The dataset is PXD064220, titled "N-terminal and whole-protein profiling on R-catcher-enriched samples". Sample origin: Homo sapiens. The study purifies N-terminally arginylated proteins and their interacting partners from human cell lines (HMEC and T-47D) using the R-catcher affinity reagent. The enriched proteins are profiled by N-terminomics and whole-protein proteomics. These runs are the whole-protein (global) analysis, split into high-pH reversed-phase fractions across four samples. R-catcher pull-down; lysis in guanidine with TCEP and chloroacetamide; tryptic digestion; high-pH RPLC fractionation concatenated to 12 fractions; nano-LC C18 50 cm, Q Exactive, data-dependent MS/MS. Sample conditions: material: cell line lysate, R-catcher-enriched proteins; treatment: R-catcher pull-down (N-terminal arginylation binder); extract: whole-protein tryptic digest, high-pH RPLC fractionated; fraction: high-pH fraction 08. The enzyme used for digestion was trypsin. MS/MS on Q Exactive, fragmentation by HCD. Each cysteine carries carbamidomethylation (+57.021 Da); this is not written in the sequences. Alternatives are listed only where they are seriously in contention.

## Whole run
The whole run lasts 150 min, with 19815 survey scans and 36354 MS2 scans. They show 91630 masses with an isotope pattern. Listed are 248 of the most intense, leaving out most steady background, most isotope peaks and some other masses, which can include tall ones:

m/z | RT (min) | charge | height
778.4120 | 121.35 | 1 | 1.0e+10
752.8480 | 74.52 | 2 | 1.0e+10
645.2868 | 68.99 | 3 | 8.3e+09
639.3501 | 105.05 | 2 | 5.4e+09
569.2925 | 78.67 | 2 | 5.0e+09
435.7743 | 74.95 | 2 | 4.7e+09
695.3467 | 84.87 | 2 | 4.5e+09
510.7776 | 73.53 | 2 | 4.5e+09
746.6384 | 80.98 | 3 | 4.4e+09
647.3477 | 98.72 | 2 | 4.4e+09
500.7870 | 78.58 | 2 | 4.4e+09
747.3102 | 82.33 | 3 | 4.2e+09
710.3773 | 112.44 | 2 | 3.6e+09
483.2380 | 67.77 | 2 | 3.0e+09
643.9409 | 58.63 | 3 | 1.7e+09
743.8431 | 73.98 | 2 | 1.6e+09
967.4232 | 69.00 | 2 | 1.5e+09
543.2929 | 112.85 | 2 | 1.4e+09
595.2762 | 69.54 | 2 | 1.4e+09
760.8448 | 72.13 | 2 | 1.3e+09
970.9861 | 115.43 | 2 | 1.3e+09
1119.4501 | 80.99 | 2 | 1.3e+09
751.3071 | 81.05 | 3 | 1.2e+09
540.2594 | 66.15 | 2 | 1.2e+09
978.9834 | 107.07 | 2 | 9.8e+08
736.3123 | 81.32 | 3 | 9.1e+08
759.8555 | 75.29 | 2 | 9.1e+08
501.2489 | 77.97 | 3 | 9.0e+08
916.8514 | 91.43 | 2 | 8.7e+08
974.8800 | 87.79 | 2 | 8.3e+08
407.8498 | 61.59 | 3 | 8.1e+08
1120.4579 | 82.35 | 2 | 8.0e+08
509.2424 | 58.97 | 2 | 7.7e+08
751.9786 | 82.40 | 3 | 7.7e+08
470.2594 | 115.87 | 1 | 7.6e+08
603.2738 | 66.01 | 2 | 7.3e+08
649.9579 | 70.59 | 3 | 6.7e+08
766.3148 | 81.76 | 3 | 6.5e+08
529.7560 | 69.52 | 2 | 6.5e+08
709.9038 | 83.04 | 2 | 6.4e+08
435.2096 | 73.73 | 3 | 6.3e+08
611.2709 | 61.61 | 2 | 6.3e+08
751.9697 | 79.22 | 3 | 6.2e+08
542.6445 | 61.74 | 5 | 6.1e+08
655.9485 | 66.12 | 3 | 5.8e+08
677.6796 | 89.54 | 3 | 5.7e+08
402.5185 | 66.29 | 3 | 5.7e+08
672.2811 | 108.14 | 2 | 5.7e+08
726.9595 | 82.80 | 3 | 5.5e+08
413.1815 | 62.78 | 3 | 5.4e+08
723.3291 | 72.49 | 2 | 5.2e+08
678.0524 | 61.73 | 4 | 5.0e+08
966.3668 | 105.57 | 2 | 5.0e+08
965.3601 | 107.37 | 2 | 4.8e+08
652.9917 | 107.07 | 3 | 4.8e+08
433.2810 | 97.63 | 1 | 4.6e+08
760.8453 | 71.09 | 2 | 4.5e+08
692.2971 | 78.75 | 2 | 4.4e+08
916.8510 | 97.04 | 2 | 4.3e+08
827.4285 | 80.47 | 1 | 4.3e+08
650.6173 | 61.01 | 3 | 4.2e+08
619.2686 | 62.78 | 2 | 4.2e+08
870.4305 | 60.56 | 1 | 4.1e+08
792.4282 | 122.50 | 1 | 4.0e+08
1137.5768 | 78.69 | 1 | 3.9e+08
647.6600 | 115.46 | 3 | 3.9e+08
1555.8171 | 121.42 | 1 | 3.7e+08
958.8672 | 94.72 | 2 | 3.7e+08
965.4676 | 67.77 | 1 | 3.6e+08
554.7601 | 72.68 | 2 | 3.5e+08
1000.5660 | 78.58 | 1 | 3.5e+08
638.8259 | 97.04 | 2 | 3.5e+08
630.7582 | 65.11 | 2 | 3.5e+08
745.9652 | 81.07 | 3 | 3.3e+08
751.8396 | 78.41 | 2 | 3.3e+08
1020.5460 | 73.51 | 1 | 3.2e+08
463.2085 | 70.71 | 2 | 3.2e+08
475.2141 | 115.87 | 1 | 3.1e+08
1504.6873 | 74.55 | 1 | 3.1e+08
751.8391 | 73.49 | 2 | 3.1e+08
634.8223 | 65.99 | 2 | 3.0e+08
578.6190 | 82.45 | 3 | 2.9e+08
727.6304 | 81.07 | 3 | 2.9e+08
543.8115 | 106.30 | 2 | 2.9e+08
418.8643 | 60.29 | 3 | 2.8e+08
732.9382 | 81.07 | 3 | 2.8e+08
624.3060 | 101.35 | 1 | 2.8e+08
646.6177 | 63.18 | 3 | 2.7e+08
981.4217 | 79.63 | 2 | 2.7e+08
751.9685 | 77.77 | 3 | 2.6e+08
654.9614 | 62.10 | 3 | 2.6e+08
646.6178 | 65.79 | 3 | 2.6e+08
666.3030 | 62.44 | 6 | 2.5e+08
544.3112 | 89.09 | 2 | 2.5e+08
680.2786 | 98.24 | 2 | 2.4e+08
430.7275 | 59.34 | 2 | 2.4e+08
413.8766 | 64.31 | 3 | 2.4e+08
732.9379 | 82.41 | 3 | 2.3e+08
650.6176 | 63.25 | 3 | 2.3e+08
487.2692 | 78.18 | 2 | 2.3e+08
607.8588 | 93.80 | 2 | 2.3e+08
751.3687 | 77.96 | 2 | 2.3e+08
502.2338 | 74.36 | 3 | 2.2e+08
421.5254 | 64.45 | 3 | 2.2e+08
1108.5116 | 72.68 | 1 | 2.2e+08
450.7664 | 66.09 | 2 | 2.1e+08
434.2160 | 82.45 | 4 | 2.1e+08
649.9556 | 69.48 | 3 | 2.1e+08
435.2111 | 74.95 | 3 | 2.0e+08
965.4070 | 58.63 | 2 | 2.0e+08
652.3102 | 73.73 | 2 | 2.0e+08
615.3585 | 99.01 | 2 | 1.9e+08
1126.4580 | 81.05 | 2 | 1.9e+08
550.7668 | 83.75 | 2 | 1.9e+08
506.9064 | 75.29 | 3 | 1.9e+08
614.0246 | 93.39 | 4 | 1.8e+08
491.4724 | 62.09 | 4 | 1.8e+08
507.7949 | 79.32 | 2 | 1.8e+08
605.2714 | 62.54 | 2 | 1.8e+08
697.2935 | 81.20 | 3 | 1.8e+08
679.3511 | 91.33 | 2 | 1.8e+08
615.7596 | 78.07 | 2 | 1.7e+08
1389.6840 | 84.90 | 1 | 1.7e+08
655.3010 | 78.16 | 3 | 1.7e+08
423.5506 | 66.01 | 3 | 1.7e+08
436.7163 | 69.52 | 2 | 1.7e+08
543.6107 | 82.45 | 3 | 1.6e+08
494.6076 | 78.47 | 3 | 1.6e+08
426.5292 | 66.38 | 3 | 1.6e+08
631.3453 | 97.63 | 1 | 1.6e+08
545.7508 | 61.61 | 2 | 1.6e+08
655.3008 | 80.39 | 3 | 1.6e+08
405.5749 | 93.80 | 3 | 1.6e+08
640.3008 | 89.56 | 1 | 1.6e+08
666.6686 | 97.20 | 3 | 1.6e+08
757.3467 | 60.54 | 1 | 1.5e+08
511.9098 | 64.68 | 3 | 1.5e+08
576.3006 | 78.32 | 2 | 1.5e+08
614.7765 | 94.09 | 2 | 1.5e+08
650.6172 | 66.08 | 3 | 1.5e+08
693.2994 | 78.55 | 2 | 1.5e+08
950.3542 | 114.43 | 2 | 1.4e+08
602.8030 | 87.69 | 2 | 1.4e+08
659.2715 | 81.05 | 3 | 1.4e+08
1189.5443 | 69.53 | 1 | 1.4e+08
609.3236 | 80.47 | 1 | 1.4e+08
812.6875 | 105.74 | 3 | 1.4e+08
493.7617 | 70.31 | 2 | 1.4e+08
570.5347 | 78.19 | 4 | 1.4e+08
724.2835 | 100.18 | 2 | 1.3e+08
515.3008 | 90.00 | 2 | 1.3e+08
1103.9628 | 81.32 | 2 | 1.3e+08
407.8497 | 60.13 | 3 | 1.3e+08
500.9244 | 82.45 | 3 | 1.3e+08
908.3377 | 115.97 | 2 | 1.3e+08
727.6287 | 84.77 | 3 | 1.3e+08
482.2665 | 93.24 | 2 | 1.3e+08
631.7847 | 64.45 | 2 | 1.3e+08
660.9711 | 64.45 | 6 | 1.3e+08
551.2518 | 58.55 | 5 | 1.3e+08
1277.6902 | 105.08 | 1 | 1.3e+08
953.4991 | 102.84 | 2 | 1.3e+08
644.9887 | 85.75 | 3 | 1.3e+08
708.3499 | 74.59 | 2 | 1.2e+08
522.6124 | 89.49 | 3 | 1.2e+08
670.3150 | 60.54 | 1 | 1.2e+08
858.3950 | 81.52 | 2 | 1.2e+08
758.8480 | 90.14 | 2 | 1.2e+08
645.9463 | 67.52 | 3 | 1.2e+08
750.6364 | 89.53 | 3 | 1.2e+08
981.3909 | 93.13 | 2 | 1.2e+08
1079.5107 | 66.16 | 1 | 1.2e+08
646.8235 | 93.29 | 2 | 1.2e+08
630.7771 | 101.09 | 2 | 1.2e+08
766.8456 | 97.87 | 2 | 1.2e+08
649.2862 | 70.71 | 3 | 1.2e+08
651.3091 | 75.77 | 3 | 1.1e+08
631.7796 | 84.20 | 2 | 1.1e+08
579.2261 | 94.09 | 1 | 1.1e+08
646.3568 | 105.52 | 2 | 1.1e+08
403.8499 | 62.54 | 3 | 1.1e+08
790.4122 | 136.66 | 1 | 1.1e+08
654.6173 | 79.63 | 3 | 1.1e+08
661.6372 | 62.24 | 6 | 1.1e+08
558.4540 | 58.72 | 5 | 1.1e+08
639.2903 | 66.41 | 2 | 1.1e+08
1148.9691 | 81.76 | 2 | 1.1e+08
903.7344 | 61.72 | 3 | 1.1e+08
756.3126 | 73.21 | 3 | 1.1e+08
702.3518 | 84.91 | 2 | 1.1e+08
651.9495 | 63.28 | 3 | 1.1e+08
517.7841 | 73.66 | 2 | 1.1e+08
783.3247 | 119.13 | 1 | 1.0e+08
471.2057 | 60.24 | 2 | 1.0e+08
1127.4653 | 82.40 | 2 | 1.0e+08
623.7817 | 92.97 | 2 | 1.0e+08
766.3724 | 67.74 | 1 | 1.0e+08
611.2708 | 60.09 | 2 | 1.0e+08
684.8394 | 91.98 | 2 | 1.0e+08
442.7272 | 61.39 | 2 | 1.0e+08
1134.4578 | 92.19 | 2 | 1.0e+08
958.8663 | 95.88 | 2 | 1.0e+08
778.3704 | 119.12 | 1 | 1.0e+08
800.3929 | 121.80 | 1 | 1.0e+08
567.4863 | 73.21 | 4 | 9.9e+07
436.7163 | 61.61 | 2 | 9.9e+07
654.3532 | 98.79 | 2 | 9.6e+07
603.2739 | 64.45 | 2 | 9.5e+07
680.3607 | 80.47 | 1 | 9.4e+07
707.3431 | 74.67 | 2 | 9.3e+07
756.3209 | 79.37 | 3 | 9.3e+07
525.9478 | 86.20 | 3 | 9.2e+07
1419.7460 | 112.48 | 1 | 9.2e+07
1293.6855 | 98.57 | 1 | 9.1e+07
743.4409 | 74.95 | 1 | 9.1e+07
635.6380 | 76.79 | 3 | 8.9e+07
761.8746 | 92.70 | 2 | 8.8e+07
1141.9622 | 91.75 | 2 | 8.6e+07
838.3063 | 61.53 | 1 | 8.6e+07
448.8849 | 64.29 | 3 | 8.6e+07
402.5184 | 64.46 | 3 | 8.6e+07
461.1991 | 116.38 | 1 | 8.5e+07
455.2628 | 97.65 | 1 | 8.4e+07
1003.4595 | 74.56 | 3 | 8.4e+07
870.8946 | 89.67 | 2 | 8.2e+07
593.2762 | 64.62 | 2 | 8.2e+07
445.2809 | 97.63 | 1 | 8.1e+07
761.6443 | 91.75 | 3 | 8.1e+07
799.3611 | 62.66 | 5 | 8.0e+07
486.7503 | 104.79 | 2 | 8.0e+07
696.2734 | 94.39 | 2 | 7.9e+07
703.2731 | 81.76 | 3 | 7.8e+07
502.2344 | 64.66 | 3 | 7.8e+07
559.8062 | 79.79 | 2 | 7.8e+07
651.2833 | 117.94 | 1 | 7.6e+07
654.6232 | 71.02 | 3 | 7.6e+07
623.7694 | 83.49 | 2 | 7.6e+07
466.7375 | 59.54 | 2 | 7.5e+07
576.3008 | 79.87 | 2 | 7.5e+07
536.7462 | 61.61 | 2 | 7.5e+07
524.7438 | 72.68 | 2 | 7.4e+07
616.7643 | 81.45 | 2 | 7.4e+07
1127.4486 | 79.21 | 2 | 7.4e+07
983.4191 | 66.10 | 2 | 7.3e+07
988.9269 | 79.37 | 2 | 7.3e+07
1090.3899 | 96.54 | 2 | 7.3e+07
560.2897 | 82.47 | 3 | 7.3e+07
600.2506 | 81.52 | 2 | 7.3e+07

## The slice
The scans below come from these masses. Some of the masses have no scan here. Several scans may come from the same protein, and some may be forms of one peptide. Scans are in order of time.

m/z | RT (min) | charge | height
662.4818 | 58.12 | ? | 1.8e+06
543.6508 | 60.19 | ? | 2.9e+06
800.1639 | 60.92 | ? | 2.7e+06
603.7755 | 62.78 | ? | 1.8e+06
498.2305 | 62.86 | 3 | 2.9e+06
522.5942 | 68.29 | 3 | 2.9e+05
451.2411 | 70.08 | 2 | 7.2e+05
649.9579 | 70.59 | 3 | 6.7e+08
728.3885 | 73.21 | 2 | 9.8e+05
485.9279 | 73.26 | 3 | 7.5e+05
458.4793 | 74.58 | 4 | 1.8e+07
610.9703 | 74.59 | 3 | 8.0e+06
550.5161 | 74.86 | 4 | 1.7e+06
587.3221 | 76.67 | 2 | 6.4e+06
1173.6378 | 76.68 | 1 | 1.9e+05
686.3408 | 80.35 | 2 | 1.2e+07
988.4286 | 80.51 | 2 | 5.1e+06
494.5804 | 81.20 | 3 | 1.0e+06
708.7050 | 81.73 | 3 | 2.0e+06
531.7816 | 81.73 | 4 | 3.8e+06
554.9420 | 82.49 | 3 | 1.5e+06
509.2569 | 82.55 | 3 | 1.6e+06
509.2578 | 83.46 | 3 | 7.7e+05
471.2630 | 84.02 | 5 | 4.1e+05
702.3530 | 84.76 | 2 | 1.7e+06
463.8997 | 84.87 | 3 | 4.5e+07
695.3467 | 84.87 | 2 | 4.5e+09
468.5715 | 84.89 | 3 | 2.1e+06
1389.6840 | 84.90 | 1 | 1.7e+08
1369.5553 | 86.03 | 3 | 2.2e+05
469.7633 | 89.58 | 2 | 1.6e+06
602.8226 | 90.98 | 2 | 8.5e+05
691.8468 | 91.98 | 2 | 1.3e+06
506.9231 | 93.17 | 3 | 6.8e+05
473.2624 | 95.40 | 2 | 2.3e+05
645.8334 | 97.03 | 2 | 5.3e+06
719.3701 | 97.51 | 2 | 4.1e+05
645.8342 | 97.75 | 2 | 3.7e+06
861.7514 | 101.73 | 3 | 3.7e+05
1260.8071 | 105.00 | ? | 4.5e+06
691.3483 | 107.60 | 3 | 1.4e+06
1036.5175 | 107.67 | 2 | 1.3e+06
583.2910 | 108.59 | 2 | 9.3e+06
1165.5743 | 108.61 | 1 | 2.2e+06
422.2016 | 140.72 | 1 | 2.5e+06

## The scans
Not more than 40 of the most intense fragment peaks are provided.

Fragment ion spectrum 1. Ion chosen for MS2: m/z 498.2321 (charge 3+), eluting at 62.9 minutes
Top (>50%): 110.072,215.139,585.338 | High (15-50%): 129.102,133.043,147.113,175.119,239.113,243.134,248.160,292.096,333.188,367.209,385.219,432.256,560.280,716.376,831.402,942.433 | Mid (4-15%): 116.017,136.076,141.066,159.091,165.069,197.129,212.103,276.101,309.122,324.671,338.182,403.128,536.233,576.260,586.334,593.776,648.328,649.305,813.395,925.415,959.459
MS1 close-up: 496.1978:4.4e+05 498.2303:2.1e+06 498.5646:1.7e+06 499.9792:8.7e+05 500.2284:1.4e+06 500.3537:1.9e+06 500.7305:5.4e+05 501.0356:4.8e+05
Assignments: 110.072 (immonium H), 129.102 (y1-H2O), 147.113 (y1), 215.139 (a2), 239.113 (int(HT)), 243.134 (b2), 248.160 (y2), 276.101 (int(M(+15.99)Q)), 292.096 (int(SGM(+15.99))), 338.182 (int(SIH)), 367.209 (y3-H2O), 385.219 (y3), 585.338 (y5), 716.376 (y6), 813.395 (y7-H2O), 831.402 (y7), 942.433 (y8-NH3), 959.459 (y8)
Hits:
1) LESGM(+15.99)QN(+0.98)MSIHTK [secure]
From: Keratin, type II cytoskeletal 8 (KRT8, P05787) (or a close relative)

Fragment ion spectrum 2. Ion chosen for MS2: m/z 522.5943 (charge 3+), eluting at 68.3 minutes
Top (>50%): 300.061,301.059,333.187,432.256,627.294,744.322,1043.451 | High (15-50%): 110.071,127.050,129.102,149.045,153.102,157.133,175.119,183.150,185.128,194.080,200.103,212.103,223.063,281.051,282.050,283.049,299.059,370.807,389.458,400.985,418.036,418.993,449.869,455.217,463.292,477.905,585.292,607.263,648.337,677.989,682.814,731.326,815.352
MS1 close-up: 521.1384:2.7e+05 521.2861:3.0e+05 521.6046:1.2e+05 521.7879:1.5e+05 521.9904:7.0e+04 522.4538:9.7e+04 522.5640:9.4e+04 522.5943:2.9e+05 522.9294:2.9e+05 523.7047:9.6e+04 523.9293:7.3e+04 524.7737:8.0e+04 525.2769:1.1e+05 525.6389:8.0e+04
Assignments: 110.071 (immonium H), 157.133 (a2), 175.119 (y1), 185.128 (b2), 607.263 (y5), 627.294 (y11++), 682.814 (y12-NH3++), 744.322 (y6), 815.352 (y7), 1043.451 (y9)
Hits:
1) LAQPLPMAHCANSR [secure]
From: E3 ubiquitin-protein transferase MAEA (MAEA, Q7L5Y9)

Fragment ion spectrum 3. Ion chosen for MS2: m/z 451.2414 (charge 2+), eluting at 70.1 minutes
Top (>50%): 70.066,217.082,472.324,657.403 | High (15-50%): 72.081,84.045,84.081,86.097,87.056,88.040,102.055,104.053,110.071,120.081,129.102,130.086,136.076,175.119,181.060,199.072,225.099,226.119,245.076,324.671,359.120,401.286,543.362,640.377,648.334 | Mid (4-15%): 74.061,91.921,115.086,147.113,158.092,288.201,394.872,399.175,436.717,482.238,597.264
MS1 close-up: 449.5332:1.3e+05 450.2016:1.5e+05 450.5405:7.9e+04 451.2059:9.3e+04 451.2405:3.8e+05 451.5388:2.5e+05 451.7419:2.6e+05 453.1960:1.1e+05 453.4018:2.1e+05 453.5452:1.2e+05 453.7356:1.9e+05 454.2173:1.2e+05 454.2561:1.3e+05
Assignments: 84.045 (immonium E-H2O), 86.097 (immonium L/I), 87.056 (immonium N), 88.040 (a1), 102.055 (immonium E), 158.092 (y1-NH3), 175.119 (y1), 217.082 (a2), 245.076 (b2), 288.201 (y2), 359.120 (b3), 401.286 (y3), 472.324 (y4), 543.362 (y5), 640.377 (y6-NH3), 657.403 (y6)
Hits:
1) DENAALIR [secure]
From: Protein phosphatase 1 regulatory subunit 12C (PPP1R12C, Q9BZL4)

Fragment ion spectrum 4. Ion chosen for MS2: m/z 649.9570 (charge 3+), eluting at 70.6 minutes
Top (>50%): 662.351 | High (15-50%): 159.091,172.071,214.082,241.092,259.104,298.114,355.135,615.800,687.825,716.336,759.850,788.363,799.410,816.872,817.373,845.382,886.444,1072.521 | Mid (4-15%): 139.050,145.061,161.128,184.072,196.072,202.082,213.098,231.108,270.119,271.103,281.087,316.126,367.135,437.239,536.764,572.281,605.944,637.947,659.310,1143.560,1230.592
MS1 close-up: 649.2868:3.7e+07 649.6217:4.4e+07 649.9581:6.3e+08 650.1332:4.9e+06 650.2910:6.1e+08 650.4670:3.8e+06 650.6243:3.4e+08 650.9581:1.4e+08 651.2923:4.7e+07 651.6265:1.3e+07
Assignments: 184.072 (b3-H2O), 202.082 (b3), 241.092 (int(GSN-H2O)), 259.104 (int(GSN)), 298.114 (b4-H2O), 316.126 (b4), 355.135 (b5-H2O), 659.310 (y11++), 716.336 (y12++), 759.850 (y13++), 788.363 (y14++), 816.872 (y15++), 817.373 (y15++ M+1)
Hits:
1) GGSNGGSNVGM(+15.99)EDGERPRR [uncertain]
From: Protein PRRC2A (PRRC2A, P48634), if the peptide is right

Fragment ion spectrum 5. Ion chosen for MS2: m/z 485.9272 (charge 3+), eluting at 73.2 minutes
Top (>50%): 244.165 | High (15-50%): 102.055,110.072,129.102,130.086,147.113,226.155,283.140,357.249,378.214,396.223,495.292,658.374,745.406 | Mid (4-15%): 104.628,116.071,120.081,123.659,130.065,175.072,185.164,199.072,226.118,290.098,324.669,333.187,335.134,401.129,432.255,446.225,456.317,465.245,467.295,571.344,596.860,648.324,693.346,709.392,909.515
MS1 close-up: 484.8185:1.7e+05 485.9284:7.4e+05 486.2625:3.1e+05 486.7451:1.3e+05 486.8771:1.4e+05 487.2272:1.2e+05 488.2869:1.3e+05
Assignments: 102.055 (immonium E), 129.102 (y1-H2O), 130.086 (y1-NH3), 147.113 (y1), 175.072 (int(SS)), 226.155 (y2-H2O), 244.165 (y2), 283.140 (b3), 290.098 (int(SSD)), 357.249 (y3), 378.214 (b4-H2O), 396.223 (b4), 456.317 (y4), 467.295 (a5), 495.292 (b5), 571.344 (y5), 658.374 (y6), 745.406 (y7)
Hits:
1) D(-18.01)GKLVSESSDVLPK [probable]
From: Keratin, type II cytoskeletal 8 (KRT8, P05787) (or a close relative)

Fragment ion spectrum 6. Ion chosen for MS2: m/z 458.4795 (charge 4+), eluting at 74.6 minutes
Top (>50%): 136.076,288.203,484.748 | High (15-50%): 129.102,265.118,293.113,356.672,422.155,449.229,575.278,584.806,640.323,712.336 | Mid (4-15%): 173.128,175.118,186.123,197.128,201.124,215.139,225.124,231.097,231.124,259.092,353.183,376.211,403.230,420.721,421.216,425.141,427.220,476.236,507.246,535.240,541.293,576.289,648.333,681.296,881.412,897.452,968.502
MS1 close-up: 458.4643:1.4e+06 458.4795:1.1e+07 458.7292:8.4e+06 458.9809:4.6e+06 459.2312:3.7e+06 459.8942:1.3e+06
Assignments: 136.076 (immonium Y), 173.128 (int(SL-CO)), 175.118 (y1), 186.123 (int(GK)), 201.124 (int(SL)), 231.097 (int(EE-CO)), 259.092 (int(EE)), 265.118 (a2), 288.203 (y2), 293.113 (b2), 356.672 (y6++), 403.230 (y3), 420.721 (y7++), 422.155 (b3), 425.141 (int(HGDD)), 449.229 (y8++), 476.236 (y9-NH3++), 484.748 (y9++), 507.246 (a4), 535.240 (b4), 541.293 (y10++), 575.278 (y5), 576.289 (y11-NH3++), 584.806 (y11++), 640.323 (y12-NH3++), 712.336 (y6), 897.452 (y8)
Hits:
1) YEELQSLAGKHGDDLR [secure]
From: Keratin, type II cytoskeletal 8 (KRT8, P05787) (or a close relative)

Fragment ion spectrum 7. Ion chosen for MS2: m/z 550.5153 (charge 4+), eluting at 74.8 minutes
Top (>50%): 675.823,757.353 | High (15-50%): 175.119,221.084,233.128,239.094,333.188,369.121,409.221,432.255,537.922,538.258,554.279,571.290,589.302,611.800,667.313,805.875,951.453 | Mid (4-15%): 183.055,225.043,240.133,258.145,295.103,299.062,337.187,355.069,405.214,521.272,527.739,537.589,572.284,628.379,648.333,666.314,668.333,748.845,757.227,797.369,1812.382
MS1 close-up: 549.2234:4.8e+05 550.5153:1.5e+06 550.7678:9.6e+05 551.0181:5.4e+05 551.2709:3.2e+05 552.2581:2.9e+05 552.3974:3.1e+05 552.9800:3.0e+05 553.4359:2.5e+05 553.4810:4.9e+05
Assignments: 175.119 (y1), 240.133 (b2-H2O), 258.145 (b2), 337.187 (b3-H2O), 409.221 (y3), 537.589 (y13+++), 537.922 (y13+++ M+1), 538.258 (y4), 554.279 (y9++), 571.290 (b5-H2O), 589.302 (b5), 611.800 (y10++), 666.314 (y5), 667.313 (y11-NH3++), 668.333 (b6-H2O), 675.823 (y11++), 748.845 (y12-NH3++), 757.353 (y12++), 797.369 (y13-NH3++), 805.875 (y13++), 951.453 (y8)
Hits:
1) EKPSFPYQDRPSTQESFR [secure]
From: Inactive tyrosine-protein kinase PRAG1 (PRAG1, Q86YV5)

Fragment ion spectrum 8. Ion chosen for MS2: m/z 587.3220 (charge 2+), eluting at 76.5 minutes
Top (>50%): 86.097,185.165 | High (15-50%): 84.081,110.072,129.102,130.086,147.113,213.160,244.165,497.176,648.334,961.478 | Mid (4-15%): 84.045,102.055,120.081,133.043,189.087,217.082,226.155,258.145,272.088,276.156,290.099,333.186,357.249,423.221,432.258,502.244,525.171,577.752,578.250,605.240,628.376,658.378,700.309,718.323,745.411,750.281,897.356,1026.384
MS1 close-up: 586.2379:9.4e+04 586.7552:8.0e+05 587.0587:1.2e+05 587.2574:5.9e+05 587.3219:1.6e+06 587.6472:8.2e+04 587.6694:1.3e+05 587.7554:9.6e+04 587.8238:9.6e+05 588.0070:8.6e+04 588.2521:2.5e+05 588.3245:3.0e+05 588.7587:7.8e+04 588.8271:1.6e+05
Against scan 5, this peptide measures about 282.13 Da lighter. Recurring here: scan 5's y1, y2, y3, y6 and y7. Shifted by that mass: that scan's b5 to 213.160 (b2 here).
Assignments: 84.045 (immonium E-H2O), 84.081 (immonium K-NH3), 86.097 (immonium L/I), 102.055 (immonium E), 129.102 (y1-H2O), 130.086 (y1-NH3), 147.113 (y1), 185.165 (a2), 189.087 (int(SE-CO)), 213.160 (b2), 217.082 (int(SE)), 226.155 (y2-H2O), 244.165 (y2), 272.088 (int(SSD-H2O)), 290.099 (int(SSD)), 357.249 (y3), 658.378 (y6), 700.309 (b7-H2O), 718.323 (b7), 745.411 (y7), 961.478 (y9)
Hits:
1) LVSESSDVLPK [secure]
From: Keratin, type II cytoskeletal 8 (KRT8, P05787) (or a close relative)

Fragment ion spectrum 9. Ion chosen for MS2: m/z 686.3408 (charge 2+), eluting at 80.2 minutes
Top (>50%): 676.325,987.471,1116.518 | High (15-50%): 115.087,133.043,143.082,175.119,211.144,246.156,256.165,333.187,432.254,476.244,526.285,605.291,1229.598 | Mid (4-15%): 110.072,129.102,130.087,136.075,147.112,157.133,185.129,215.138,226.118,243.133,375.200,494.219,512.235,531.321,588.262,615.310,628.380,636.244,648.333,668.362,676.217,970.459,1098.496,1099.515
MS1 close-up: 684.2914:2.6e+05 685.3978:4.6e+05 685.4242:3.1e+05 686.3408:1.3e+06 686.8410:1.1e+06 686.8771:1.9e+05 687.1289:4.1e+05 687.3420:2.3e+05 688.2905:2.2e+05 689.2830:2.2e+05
Assignments: 115.087 (a2), 143.082 (b2), 157.133 (int(AL-CO)), 175.119 (y1), 185.129 (int(AL)), 215.138 (int(TL)), 243.133 (int(LE)), 246.156 (y2), 256.165 (b3), 375.200 (y3), 476.244 (y4), 588.262 (y5-NH3), 605.291 (y5), 615.310 (y11++), 676.325 (y6), 987.471 (y9), 1098.496 (y10-H2O), 1116.518 (y10), 1229.598 (y11)
Hits:
1) AALED(-18.01)TLAETEAR [probable]
From: Keratin, type I cytoskeletal 19 (KRT19, P08727) (or a close relative)

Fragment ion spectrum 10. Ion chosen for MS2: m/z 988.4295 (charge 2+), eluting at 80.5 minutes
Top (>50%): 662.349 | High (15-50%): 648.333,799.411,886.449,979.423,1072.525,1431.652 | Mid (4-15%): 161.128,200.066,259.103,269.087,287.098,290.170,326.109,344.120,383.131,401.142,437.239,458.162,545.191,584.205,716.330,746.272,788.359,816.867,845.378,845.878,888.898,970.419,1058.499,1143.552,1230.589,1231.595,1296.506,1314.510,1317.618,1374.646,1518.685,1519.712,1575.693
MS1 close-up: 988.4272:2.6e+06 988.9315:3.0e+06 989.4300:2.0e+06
Assignments: 259.103 (int(GSN)), 326.109 (b4-H2O), 344.120 (b4), 383.131 (b5-H2O), 401.142 (b5), 458.162 (b6), 545.191 (b7), 716.330 (y12++), 788.359 (y14++), 816.867 (y15++), 979.423 (parent-H2O++), 1143.552 (y9-H2O), 1317.618 (y11), 1431.652 (y12), 1518.685 (y13), 1575.693 (y14)
Hits:
1) (+27.99)-GGSNGGSNVGM(+15.99)EDGERPRR [outside chance]
From: Protein PRRC2A (PRRC2A, P48634), if the peptide is right

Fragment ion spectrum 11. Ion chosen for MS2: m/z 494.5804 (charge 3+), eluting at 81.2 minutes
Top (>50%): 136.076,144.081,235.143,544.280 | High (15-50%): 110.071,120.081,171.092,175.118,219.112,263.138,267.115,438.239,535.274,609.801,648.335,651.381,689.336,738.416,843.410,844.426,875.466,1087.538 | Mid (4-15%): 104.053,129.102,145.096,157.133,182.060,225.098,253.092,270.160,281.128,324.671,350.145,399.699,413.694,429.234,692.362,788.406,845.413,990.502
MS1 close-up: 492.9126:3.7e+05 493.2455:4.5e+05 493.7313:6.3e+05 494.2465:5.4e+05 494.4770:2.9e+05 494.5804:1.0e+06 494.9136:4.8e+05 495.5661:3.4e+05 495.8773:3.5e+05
Assignments: 104.053 (immonium M), 110.071 (immonium H), 136.076 (immonium Y), 175.118 (y1), 225.098 (int(HS)), 235.143 (a2), 253.092 (int(DH)), 263.138 (b2), 350.145 (int(PDH)), 429.234 (y7-H2O++), 438.239 (y7++), 535.274 (y9-H2O++), 544.280 (y9++), 609.801 (y10++), 651.381 (y5), 738.416 (y6), 875.466 (y7), 990.502 (y8), 1087.538 (y9)
Hits:
1) VYMPDHSYVTIR via the M+1 peak [secure]
From: Rap guanine nucleotide exchange factor-like 1 (RAPGEFL1, Q9UHV5)

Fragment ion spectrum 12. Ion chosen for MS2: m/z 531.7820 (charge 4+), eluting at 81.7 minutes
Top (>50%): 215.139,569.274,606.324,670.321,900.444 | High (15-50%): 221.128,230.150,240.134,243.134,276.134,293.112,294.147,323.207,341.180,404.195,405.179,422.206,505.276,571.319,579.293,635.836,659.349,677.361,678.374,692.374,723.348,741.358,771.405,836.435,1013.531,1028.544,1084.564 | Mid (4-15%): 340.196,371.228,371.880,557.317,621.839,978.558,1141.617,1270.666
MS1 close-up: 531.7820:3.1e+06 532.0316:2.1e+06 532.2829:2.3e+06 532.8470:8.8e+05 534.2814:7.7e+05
Assignments: 215.139 (a2), 230.150 (y2-CH4SO), 243.134 (b2), 276.134 (int(FQ)), 293.112 (int(YE)), 294.147 (y2), 323.207 (int(KPP)), 371.228 (b3), 404.195 (y3-H2O), 405.179 (y3-NH3), 422.206 (y3), 505.276 (y4-CH4SO), 569.274 (y4), 571.319 (b10++), 606.324 (y5-CH4SO), 635.836 (b11++), 670.321 (y5), 677.361 (y6-CH4SO), 692.374 (b12++), 723.348 (y6-H2O), 741.358 (y6), 836.435 (y7-H2O), 978.558 (b9), 1141.617 (b10), 1270.666 (b11)
Hits:
1) LEKPPKEGVYELATFQM(+15.99)K [secure]
From: Protein NipSnap homolog 3A (NIPSNAP3A, Q9UFN0)

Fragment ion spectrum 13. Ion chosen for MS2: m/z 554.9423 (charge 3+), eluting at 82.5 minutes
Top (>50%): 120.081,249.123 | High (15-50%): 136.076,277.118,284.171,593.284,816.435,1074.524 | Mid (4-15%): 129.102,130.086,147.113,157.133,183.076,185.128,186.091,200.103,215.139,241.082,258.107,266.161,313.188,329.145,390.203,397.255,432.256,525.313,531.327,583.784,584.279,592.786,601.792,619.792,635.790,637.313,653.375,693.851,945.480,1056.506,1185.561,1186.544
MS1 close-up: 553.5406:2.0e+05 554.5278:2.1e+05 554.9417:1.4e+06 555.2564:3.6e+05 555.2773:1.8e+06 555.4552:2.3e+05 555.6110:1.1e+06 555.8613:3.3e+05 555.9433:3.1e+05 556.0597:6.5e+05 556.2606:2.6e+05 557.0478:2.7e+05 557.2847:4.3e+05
Assignments: 120.081 (immonium F), 129.102 (y1-H2O), 130.086 (y1-NH3), 136.076 (immonium Y), 147.113 (y1), 157.133 (int(LA-CO)), 185.128 (int(LA)), 200.103 (int(AQ)), 249.123 (a2), 258.107 (int(QE)), 266.161 (y2-H2O), 277.118 (b2), 284.171 (y2), 313.188 (int(LAQ)), 329.145 (int(AQE)), 390.203 (b3), 397.255 (y3), 525.313 (y4), 592.786 (y9-H2O++), 593.284 (y9-NH3++), 601.792 (y9++), 637.313 (y10++), 653.375 (y5), 693.851 (y11++), 816.435 (y6), 945.480 (y7), 1056.506 (y8-H2O), 1074.524 (y8), 1185.561 (y9-NH3)
Hits:
1) FELAQEEYQQLHK [secure]
From: Protein WWC3 (WWC3, Q9ULE0)

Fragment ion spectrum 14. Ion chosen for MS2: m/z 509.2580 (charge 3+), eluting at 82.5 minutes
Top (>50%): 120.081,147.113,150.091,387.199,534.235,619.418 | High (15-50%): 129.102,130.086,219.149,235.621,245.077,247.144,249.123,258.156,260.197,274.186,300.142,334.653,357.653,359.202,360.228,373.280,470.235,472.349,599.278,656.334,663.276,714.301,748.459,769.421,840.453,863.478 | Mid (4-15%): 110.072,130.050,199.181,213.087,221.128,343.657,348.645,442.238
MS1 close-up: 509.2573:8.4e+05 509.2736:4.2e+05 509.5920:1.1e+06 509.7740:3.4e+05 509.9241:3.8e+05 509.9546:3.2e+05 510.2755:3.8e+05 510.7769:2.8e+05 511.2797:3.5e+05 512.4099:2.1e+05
Assignments: 120.081 (immonium F), 129.102 (y1-H2O), 130.086 (y1-NH3), 147.113 (y1), 219.149 (int(FV-CO)), 245.077 (int(EN(+0.98))), 247.144 (int(FV)), 258.156 (b2), 260.197 (y2), 359.202 (a3), 360.228 (int(FVL)), 373.280 (y3), 387.199 (b3), 470.235 (b4-CH4SO), 472.349 (y4), 534.235 (b4), 599.278 (b5-CH4SO), 619.418 (y5), 663.276 (b5), 714.301 (b6-CH4SO), 748.459 (y6)
Hits:
1) RTEM(+15.99)EN(+0.98)EFVLIK [probable]
From: Keratin, type II cytoskeletal 8 (KRT8, P05787) (or a close relative)

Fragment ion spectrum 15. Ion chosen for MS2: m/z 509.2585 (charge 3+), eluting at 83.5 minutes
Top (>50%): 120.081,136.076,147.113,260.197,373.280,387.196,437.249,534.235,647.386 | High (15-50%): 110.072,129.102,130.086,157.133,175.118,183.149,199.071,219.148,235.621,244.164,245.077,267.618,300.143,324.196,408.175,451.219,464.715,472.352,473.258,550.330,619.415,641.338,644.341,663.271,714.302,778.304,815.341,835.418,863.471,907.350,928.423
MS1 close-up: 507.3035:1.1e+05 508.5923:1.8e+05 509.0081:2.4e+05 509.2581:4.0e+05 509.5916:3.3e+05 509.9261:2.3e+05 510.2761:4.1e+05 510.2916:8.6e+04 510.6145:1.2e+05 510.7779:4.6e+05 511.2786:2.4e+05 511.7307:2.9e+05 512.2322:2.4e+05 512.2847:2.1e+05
The same precursor as scan 14. Shared peaks include that scan's b3, b4, b5, y1, y2, y3, y4 and y5.
Assignments: 120.081 (immonium F), 129.102 (y1-H2O), 130.086 (y1-NH3), 147.113 (y1), 245.077 (int(EN(+0.98))), 260.197 (y2), 267.618 (b4++), 373.280 (y3), 387.196 (b3), 472.352 (y4), 534.235 (b4), 619.415 (y5), 663.271 (b5), 714.302 (b6-CH4SO), 778.304 (b6), 863.471 (y7), 907.350 (b7)
Hits:
1) RTEM(+15.99)EN(+0.98)EFVLIK [secure]
From: Keratin, type II cytoskeletal 8 (KRT8, P05787) (or a close relative)

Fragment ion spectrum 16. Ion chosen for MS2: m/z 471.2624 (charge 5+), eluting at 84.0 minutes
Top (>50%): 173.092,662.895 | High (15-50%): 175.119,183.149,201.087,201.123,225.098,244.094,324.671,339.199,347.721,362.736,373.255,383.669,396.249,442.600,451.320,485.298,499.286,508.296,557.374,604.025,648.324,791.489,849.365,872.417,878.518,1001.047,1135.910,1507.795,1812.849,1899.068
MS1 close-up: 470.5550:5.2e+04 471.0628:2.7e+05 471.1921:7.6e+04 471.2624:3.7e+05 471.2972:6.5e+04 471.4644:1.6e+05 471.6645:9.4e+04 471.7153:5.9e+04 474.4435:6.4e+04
Assignments: 173.092 (a2), 175.119 (y1), 201.087 (b2), 225.098 (int(HS)), 244.094 (int(EN)), 339.199 (y9+++), 347.721 (y6++), 373.255 (y3), 396.249 (y7++), 499.286 (y9-H2O++), 508.296 (y9++), 557.374 (y5), 662.895 (y12++), 791.489 (y7), 878.518 (y8)
Hits:
1) AENDLNELKPLVHSPHAIVVR via the M+1 peak [probable]
From: WD repeat-containing protein 26 (WDR26, Q9H7D7)

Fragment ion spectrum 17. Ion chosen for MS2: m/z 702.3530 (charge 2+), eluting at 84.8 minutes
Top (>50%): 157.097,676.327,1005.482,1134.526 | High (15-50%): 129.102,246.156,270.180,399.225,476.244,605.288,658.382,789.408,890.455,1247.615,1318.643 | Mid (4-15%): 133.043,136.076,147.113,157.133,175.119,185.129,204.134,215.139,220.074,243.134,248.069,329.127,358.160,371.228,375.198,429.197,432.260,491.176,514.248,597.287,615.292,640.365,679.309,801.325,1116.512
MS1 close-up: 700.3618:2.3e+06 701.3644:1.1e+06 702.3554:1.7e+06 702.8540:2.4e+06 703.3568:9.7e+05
Assignments: no ion series assigned
Hits: not identified

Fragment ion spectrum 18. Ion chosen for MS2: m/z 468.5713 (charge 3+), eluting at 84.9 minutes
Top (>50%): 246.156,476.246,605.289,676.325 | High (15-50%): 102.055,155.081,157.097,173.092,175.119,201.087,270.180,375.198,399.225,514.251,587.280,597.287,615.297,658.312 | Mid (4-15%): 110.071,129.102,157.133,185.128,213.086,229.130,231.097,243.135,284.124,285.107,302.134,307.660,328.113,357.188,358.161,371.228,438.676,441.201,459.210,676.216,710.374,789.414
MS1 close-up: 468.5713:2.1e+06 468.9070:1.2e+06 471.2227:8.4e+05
Assignments: no ion series assigned
Hits: no reliable match

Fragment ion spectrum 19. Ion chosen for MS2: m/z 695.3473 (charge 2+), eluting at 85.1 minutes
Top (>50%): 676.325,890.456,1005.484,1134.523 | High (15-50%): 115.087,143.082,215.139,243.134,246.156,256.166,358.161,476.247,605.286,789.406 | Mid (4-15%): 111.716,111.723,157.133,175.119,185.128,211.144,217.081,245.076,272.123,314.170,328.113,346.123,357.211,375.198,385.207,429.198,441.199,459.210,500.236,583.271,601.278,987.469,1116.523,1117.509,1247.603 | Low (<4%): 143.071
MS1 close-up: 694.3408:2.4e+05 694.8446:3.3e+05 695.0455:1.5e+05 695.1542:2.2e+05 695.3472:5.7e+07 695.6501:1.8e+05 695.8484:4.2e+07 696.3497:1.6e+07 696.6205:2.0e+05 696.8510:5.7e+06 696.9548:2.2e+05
Relative to scan 9, the neutral mass is about 18.01 Da heavier. Shared peaks include scan 9's b2, b3, y1, y2, y3, y4, y5 and y6. Shifted by that mass: that scan's y9 to 1005.484, y10 to 1134.523, y11 to 1247.603.
Assignments: 115.087 (a2), 143.082 (b2), 157.133 (int(AL-CO)), 175.119 (y1), 185.128 (int(AL)), 215.139 (int(TL)), 217.081 (int(DT)), 243.134 (int(LE)), 245.076 (int(ED)), 246.156 (y2), 256.166 (b3), 314.170 (int(ALE)), 328.113 (int(EDT-H2O)), 346.123 (int(EDT)), 357.211 (a4), 358.161 (int(LED)), 375.198 (y3), 385.207 (b4), 429.198 (int(ALED)), 459.210 (int(LEDT)), 476.247 (y4), 500.236 (b5), 583.271 (b6-H2O), 601.278 (b6), 605.286 (y5), 676.325 (y6), 789.406 (y7), 890.456 (y8), 987.469 (y9-H2O), 1005.484 (y9), 1116.523 (y10-H2O), 1117.509 (y10-NH3), 1134.523 (y10), 1247.603 (y11)
Hits:
1) AALEDTLAETEAR [secure]
From: Keratin, type I cytoskeletal 19 (KRT19, P08727) (or a close relative)

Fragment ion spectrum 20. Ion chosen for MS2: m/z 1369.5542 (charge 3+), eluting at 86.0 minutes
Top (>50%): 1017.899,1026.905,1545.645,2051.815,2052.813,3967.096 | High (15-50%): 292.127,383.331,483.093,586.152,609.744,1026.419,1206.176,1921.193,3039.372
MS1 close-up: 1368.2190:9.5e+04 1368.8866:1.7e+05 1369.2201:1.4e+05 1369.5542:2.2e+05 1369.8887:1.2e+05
Assignments: 1026.419 (b10-H2O), 2052.813 (b20)
Hits:
1) QGIEDAEETATQTCGGTDSTEGLFN(+0.98)MDEDEETEHETK via the M+1 peak [outside chance]
2) QGIEDAEETATQTCGGTDSTEGLFNMDEDEETEHETK via the M+2 peak [outside chance]
3) Q(+0.98)GIEDAEETATQTCGGTDSTEGLFNMDEDEETEHETK via the M+1 peak [outside chance]
4) QGIEDAEETATQ(+0.98)TCGGTDSTEGLFNMDEDEETEHETK via the M+1 peak [outside chance]
From: RNA polymerase I-specific transcription initiation factor RRN3 (RRN3, Q9NYV6), if the peptide is right

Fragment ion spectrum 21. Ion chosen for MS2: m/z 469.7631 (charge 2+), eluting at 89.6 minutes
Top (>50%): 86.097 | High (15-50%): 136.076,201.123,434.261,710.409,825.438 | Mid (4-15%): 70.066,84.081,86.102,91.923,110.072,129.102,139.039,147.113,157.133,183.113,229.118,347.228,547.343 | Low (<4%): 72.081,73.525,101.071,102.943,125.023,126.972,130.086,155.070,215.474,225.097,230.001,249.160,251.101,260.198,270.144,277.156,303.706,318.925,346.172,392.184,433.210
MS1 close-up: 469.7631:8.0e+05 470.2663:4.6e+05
Assignments: 84.081 (immonium K-NH3), 86.097 (immonium L/I), 129.102 (y1-H2O), 130.086 (y1-NH3), 136.076 (immonium Y), 147.113 (y1), 201.123 (a2), 229.118 (b2), 249.160 (int(YL-CO)), 260.198 (y2), 277.156 (int(YL)), 347.228 (y3), 392.184 (b3), 434.261 (y4), 547.343 (y5), 710.409 (y6), 825.438 (y7)
Hits:
1) LDYLSSLK [secure]
From: Amino acid transporter heavy chain SLC3A2 (SLC3A2, P08195)

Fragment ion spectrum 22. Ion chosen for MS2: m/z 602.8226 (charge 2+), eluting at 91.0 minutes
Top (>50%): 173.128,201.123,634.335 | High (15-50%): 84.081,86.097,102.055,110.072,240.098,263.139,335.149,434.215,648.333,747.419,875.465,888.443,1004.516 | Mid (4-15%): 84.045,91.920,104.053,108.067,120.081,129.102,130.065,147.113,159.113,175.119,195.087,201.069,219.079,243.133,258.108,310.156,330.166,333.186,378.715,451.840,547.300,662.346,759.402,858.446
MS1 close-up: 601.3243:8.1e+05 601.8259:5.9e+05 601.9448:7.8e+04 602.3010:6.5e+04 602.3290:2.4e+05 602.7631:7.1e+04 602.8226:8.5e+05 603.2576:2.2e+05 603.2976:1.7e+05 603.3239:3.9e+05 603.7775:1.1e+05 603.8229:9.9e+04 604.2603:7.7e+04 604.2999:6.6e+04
Assignments: 84.045 (immonium E-H2O), 86.097 (immonium L/I), 102.055 (immonium E), 173.128 (a2), 175.119 (y1), 201.123 (b2), 240.098 (int(EQ-H2O)), 243.133 (int(LE)), 258.108 (int(EQ)), 330.166 (b3), 335.149 (y2), 434.215 (y3), 547.300 (y4), 634.335 (y5), 747.419 (y6), 858.446 (y7-NH3), 875.465 (y7), 1004.516 (y8)
Hits:
1) SLEQLSLVCR [secure]
From: F-box only protein 9 (FBXO9, Q9UK97)

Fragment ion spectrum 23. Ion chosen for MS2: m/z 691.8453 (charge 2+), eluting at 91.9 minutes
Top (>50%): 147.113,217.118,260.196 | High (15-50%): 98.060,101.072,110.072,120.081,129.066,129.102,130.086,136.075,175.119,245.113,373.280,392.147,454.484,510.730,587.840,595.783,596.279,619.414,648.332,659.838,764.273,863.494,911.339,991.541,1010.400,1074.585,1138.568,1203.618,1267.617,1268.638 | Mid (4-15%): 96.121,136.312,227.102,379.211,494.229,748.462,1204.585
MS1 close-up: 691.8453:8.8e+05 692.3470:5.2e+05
Relative to scan 14, this peptide measures about 143.08 Da lighter. The peaks in common include that scan's y1, y2, y3, y5 and y6.
Assignments: 120.081 (immonium F), 129.102 (y1-H2O), 130.086 (y1-NH3), 147.113 (y1), 217.118 (a2), 227.102 (b2-H2O), 245.113 (b2), 260.196 (y2), 373.280 (y3), 392.147 (b3), 619.414 (y5), 748.462 (y6), 764.273 (b6), 911.339 (b7), 991.541 (y8), 1010.400 (b8), 1074.585 (y9-CH4SO), 1138.568 (y9)
Hits:
1) TE(+14.02)M(+15.99)ENEFVLIK [probable]
From: Keratin, type II cytoskeletal 8 (KRT8, P05787) (or a close relative)

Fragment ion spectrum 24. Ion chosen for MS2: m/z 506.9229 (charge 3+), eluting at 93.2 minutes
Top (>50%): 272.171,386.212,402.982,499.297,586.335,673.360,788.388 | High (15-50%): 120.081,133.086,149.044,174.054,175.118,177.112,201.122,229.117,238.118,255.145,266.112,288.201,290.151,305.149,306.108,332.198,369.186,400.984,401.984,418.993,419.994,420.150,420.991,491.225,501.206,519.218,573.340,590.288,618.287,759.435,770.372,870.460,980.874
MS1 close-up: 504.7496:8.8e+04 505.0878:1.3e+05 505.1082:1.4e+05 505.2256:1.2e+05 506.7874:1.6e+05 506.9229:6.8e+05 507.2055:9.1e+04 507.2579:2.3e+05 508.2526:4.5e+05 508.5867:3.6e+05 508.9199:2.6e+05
Assignments: 175.118 (y1), 201.122 (int(SI)), 229.117 (int(ID)), 255.145 (y2-NH3), 272.171 (y2), 306.108 (int(SW(+31.99))), 369.186 (y3-NH3), 386.212 (y3), 420.150 (b4), 491.225 (a5), 499.297 (y4), 501.206 (b5-H2O), 519.218 (b5), 586.335 (y5), 590.288 (a6), 618.287 (b6), 673.360 (y6), 770.372 (y7-H2O), 788.388 (y7)
Hits:
1) GGSW(+31.99)VVIDSSINPR [probable]
From: Acetyl-CoA carboxylase 1 (ACACA, Q13085)

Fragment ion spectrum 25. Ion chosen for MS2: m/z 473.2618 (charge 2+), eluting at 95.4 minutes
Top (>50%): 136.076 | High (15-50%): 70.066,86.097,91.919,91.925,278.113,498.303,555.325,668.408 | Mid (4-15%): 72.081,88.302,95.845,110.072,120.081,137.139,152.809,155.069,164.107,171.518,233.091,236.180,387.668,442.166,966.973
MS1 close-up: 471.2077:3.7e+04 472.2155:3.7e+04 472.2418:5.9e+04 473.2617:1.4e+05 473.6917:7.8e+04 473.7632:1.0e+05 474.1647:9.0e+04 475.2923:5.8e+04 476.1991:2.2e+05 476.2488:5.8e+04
Assignments: 86.097 (immonium L/I), 136.076 (immonium Y), 278.113 (b2), 498.303 (y4), 555.325 (y5), 668.408 (y6)
Hits:
1) YNLGLD(-18.01)LR [outside chance]
From: Glutamate dehydrogenase 1, mitochondrial (GLUD1, P00367) (or a close relative), if the peptide is right

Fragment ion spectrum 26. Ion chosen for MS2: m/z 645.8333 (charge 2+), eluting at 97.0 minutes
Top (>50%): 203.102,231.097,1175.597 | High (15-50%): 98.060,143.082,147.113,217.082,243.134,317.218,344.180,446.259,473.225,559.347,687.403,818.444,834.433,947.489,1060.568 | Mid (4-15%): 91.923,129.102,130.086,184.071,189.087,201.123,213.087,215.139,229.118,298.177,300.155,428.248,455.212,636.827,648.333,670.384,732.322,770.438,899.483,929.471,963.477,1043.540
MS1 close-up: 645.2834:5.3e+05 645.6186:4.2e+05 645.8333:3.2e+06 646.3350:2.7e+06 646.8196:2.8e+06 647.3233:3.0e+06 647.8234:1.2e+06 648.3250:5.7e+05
Assignments: no ion series assigned
Hits: none found

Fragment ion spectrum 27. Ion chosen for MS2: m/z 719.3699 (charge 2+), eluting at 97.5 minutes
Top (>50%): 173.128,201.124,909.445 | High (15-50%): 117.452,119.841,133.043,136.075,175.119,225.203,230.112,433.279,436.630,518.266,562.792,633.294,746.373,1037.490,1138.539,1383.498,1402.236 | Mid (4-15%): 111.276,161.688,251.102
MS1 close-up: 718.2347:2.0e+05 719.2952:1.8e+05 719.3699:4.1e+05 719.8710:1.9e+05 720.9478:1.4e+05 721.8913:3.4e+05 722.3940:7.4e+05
Assignments: 136.075 (immonium Y), 173.128 (a2), 175.119 (y1), 201.124 (b2), 230.112 (int(TQ)), 518.266 (y5), 633.294 (y6), 746.373 (y7), 909.445 (y8), 1037.490 (y9), 1138.539 (y10)
Hits:
1) SLVTQYLN(+0.98)ATGNR [probable]
2) SLVTQYLNATGN(+0.98)R [outside chance]
From: Amino acid transporter heavy chain SLC3A2 (SLC3A2, P08195)

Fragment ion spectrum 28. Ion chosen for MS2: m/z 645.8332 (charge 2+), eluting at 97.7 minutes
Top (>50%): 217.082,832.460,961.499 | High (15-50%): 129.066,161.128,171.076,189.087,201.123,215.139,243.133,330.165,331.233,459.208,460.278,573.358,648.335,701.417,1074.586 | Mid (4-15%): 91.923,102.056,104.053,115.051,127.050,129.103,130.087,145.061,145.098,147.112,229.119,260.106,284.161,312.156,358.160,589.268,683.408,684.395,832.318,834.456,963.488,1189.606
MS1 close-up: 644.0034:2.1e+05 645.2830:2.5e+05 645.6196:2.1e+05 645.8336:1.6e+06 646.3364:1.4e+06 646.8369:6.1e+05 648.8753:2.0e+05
Assignments: no ion series assigned
Hits: none found

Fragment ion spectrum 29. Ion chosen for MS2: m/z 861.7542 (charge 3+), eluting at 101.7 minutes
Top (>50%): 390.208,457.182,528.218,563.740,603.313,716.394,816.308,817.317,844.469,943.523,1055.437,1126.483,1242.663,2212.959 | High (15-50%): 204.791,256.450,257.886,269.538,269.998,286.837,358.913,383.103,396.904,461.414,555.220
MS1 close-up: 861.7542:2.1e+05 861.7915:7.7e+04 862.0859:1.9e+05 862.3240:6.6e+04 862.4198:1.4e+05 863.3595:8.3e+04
Assignments: 390.208 (y4), 457.182 (b9++), 528.218 (b11++), 563.740 (b12++), 603.313 (y6), 716.394 (y7), 816.308 (b8), 817.317 (b8 M+1), 844.469 (y8), 943.523 (y9), 1055.437 (b11), 1126.483 (b12), 1242.663 (y12)
Hits:
1) (+42.01)-AGGHCGSFPAAAAGSGEIVQLNVGGTR [probable]
From: BTB/POZ domain-containing protein KCTD3 (KCTD3, Q9Y597)

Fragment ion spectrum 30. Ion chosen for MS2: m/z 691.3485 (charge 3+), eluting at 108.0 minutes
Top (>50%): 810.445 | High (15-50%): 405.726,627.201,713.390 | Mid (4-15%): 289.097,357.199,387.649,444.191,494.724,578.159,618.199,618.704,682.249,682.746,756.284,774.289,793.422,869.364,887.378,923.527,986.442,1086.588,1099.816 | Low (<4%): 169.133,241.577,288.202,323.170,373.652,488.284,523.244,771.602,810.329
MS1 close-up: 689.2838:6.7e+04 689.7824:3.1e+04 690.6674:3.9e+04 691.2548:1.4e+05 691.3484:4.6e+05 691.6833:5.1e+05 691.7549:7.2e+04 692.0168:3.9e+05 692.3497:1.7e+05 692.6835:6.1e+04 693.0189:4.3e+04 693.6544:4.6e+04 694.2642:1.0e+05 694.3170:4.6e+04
Assignments: 288.202 (y2), 289.097 (int(CQ)), 323.170 (int(PPQ)), 357.199 (y6++), 405.726 (y7++), 488.284 (y4), 713.390 (y6), 756.284 (b6-H2O), 774.289 (b6), 793.422 (y7-NH3), 810.445 (y7), 869.364 (b7-H2O), 887.378 (b7), 923.527 (y8), 986.442 (b8), 1086.588 (y9)
Hits:
1) ECCQPVLVYIPPQAELR [secure]
From: Acetyl-CoA carboxylase 1 (ACACA, Q13085)

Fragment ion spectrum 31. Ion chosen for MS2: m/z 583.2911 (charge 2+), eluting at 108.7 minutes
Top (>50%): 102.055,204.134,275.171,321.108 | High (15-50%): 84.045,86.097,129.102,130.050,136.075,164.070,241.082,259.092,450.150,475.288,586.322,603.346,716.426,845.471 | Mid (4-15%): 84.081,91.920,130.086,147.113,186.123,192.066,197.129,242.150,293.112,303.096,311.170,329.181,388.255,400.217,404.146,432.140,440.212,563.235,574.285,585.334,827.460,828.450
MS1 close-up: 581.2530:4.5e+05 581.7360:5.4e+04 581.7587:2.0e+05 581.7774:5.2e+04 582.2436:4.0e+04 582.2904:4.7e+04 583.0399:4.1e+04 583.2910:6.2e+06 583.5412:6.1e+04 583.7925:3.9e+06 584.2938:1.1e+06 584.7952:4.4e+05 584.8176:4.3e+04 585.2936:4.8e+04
Assignments: 84.045 (immonium E-H2O), 84.081 (immonium K-NH3), 86.097 (immonium L/I), 102.055 (immonium E), 129.102 (y1-H2O), 130.086 (y1-NH3), 136.075 (immonium Y), 147.113 (y1), 164.070 (a1), 186.123 (y2-H2O), 192.066 (b1), 204.134 (y2), 241.082 (int(EE-H2O)), 242.150 (int(LQ)), 259.092 (int(EE)), 275.171 (y3), 293.112 (a2), 303.096 (b2-H2O), 311.170 (int(LQS-H2O)), 321.108 (b2), 329.181 (int(LQS)), 388.255 (y4), 400.217 (int(QSLA)), 432.140 (b3-H2O), 450.150 (b3), 475.288 (y5), 563.235 (b4), 574.285 (parent-H2O++), 585.334 (y6-H2O), 586.322 (y6-NH3), 603.346 (y6), 716.426 (y7), 827.460 (y8-H2O), 828.450 (y8-NH3), 845.471 (y8)
Hits:
1) (+27.99)-YEELQSLAGK [probable]
From: Keratin, type II cytoskeletal 8 (KRT8, P05787) (or a close relative)

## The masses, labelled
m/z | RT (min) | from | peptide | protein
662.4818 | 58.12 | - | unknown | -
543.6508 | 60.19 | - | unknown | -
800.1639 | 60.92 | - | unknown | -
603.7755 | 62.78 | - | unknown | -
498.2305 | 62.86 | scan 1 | LESGM(+15.99)QN(+0.98)MSIHTK | KRT8 (or a close relative)
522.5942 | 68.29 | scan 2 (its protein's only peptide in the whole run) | LAQPLPMAHCANSR | MAEA (rests on one peptide)
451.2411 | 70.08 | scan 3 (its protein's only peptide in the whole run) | DENAALIR | PPP1R12C (rests on one peptide)
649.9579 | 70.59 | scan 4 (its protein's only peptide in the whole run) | GGSNGGSNVGM(+15.99)EDGERPRR (only a guess) | PRRC2A, if the peptide is right (rests on one peptide)
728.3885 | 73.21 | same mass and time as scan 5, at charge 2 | D(-18.01)GKLVSESSDVLPK | KRT8 (or a close relative)
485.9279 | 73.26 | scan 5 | D(-18.01)GKLVSESSDVLPK | KRT8 (or a close relative)
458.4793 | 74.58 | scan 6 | YEELQSLAGKHGDDLR | KRT8 (or a close relative)
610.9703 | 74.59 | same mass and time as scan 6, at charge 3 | YEELQSLAGKHGDDLR | KRT8 (or a close relative)
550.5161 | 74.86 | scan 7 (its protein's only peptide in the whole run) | EKPSFPYQDRPSTQESFR | PRAG1 (rests on one peptide)
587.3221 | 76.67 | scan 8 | LVSESSDVLPK | KRT8 (or a close relative)
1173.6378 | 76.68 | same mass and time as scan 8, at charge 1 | LVSESSDVLPK | KRT8 (or a close relative)
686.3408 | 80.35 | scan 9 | AALED(-18.01)TLAETEAR | KRT19 (or a close relative)
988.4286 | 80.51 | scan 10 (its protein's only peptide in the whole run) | (+27.99)-GGSNGGSNVGM(+15.99)EDGERPRR (only a guess) | PRRC2A, if the peptide is right (rests on one peptide)
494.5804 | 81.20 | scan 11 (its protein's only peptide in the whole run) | VYMPDHSYVTIR via the M+1 peak | RAPGEFL1 (rests on one peptide)
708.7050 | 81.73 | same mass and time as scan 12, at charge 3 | LEKPPKEGVYELATFQM(+15.99)K | NIPSNAP3A
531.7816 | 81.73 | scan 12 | LEKPPKEGVYELATFQM(+15.99)K | NIPSNAP3A
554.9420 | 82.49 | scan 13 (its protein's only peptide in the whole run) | FELAQEEYQQLHK | WWC3 (rests on one peptide)
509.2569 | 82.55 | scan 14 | RTEM(+15.99)EN(+0.98)EFVLIK | KRT8 (or a close relative)
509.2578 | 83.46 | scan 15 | RTEM(+15.99)EN(+0.98)EFVLIK | KRT8 (or a close relative)
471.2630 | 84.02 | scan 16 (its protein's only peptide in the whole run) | AENDLNELKPLVHSPHAIVVR via the M+1 peak | WDR26 (rests on one peptide)
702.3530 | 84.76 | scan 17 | unknown | -
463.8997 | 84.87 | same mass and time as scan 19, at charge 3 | AALEDTLAETEAR | KRT19 (or a close relative)
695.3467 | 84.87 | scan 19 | AALEDTLAETEAR | KRT19 (or a close relative)
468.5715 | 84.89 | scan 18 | unknown | -
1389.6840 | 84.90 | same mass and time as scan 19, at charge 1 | AALEDTLAETEAR | KRT19 (or a close relative)
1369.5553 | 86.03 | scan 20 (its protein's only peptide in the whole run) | QGIEDAEETATQTCGGTDSTEGLFN(+0.98)MDEDEETEHETK via the M+1 peak (only a guess) | RRN3, if the peptide is right (rests on one peptide)
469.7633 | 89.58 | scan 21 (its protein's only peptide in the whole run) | LDYLSSLK | SLC3A2 (rests on one peptide)
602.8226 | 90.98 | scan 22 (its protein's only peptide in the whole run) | SLEQLSLVCR | FBXO9 (rests on one peptide)
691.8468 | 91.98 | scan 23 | TE(+14.02)M(+15.99)ENEFVLIK | KRT8 (or a close relative)
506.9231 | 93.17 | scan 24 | GGSW(+31.99)VVIDSSINPR | ACACA
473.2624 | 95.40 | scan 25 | YNLGLD(-18.01)LR (only a guess) | GLUD1 (or a close relative), if the peptide is right
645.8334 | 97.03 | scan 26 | unknown | -
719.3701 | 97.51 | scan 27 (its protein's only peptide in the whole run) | SLVTQYLN(+0.98)ATGNR (site uncertain) | SLC3A2 (rests on one peptide)
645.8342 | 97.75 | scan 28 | unknown | -
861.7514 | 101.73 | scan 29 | (+42.01)-AGGHCGSFPAAAAGSGEIVQLNVGGTR | KCTD3
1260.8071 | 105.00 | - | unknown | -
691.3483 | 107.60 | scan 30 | ECCQPVLVYIPPQAELR | ACACA
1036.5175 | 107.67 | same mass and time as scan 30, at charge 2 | ECCQPVLVYIPPQAELR | ACACA
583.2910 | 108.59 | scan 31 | (+27.99)-YEELQSLAGK | KRT8 (or a close relative)
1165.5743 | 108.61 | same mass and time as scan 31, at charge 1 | (+27.99)-YEELQSLAGK | KRT8 (or a close relative)
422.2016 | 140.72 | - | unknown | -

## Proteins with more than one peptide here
- Scans 1, 5, 6, 8, 14, 15, 23 and 31: 7 peptides of Keratin, type II cytoskeletal 8 (KRT8, P05787). These scans cover residues 186-197, 286-301, 402-414 and 470-483 of its 483 residues.
- Scans 21 and 27: 2 peptides of Amino acid transporter heavy chain SLC3A2 (SLC3A2, P08195). These scans cover residues 248-255 and 417-429 of its 630 residues.
- Scans 24 and 30: 2 peptides of Acetyl-CoA carboxylase 1 (ACACA, Q13085). These scans cover residues 2073-2103 of its 2346 residues.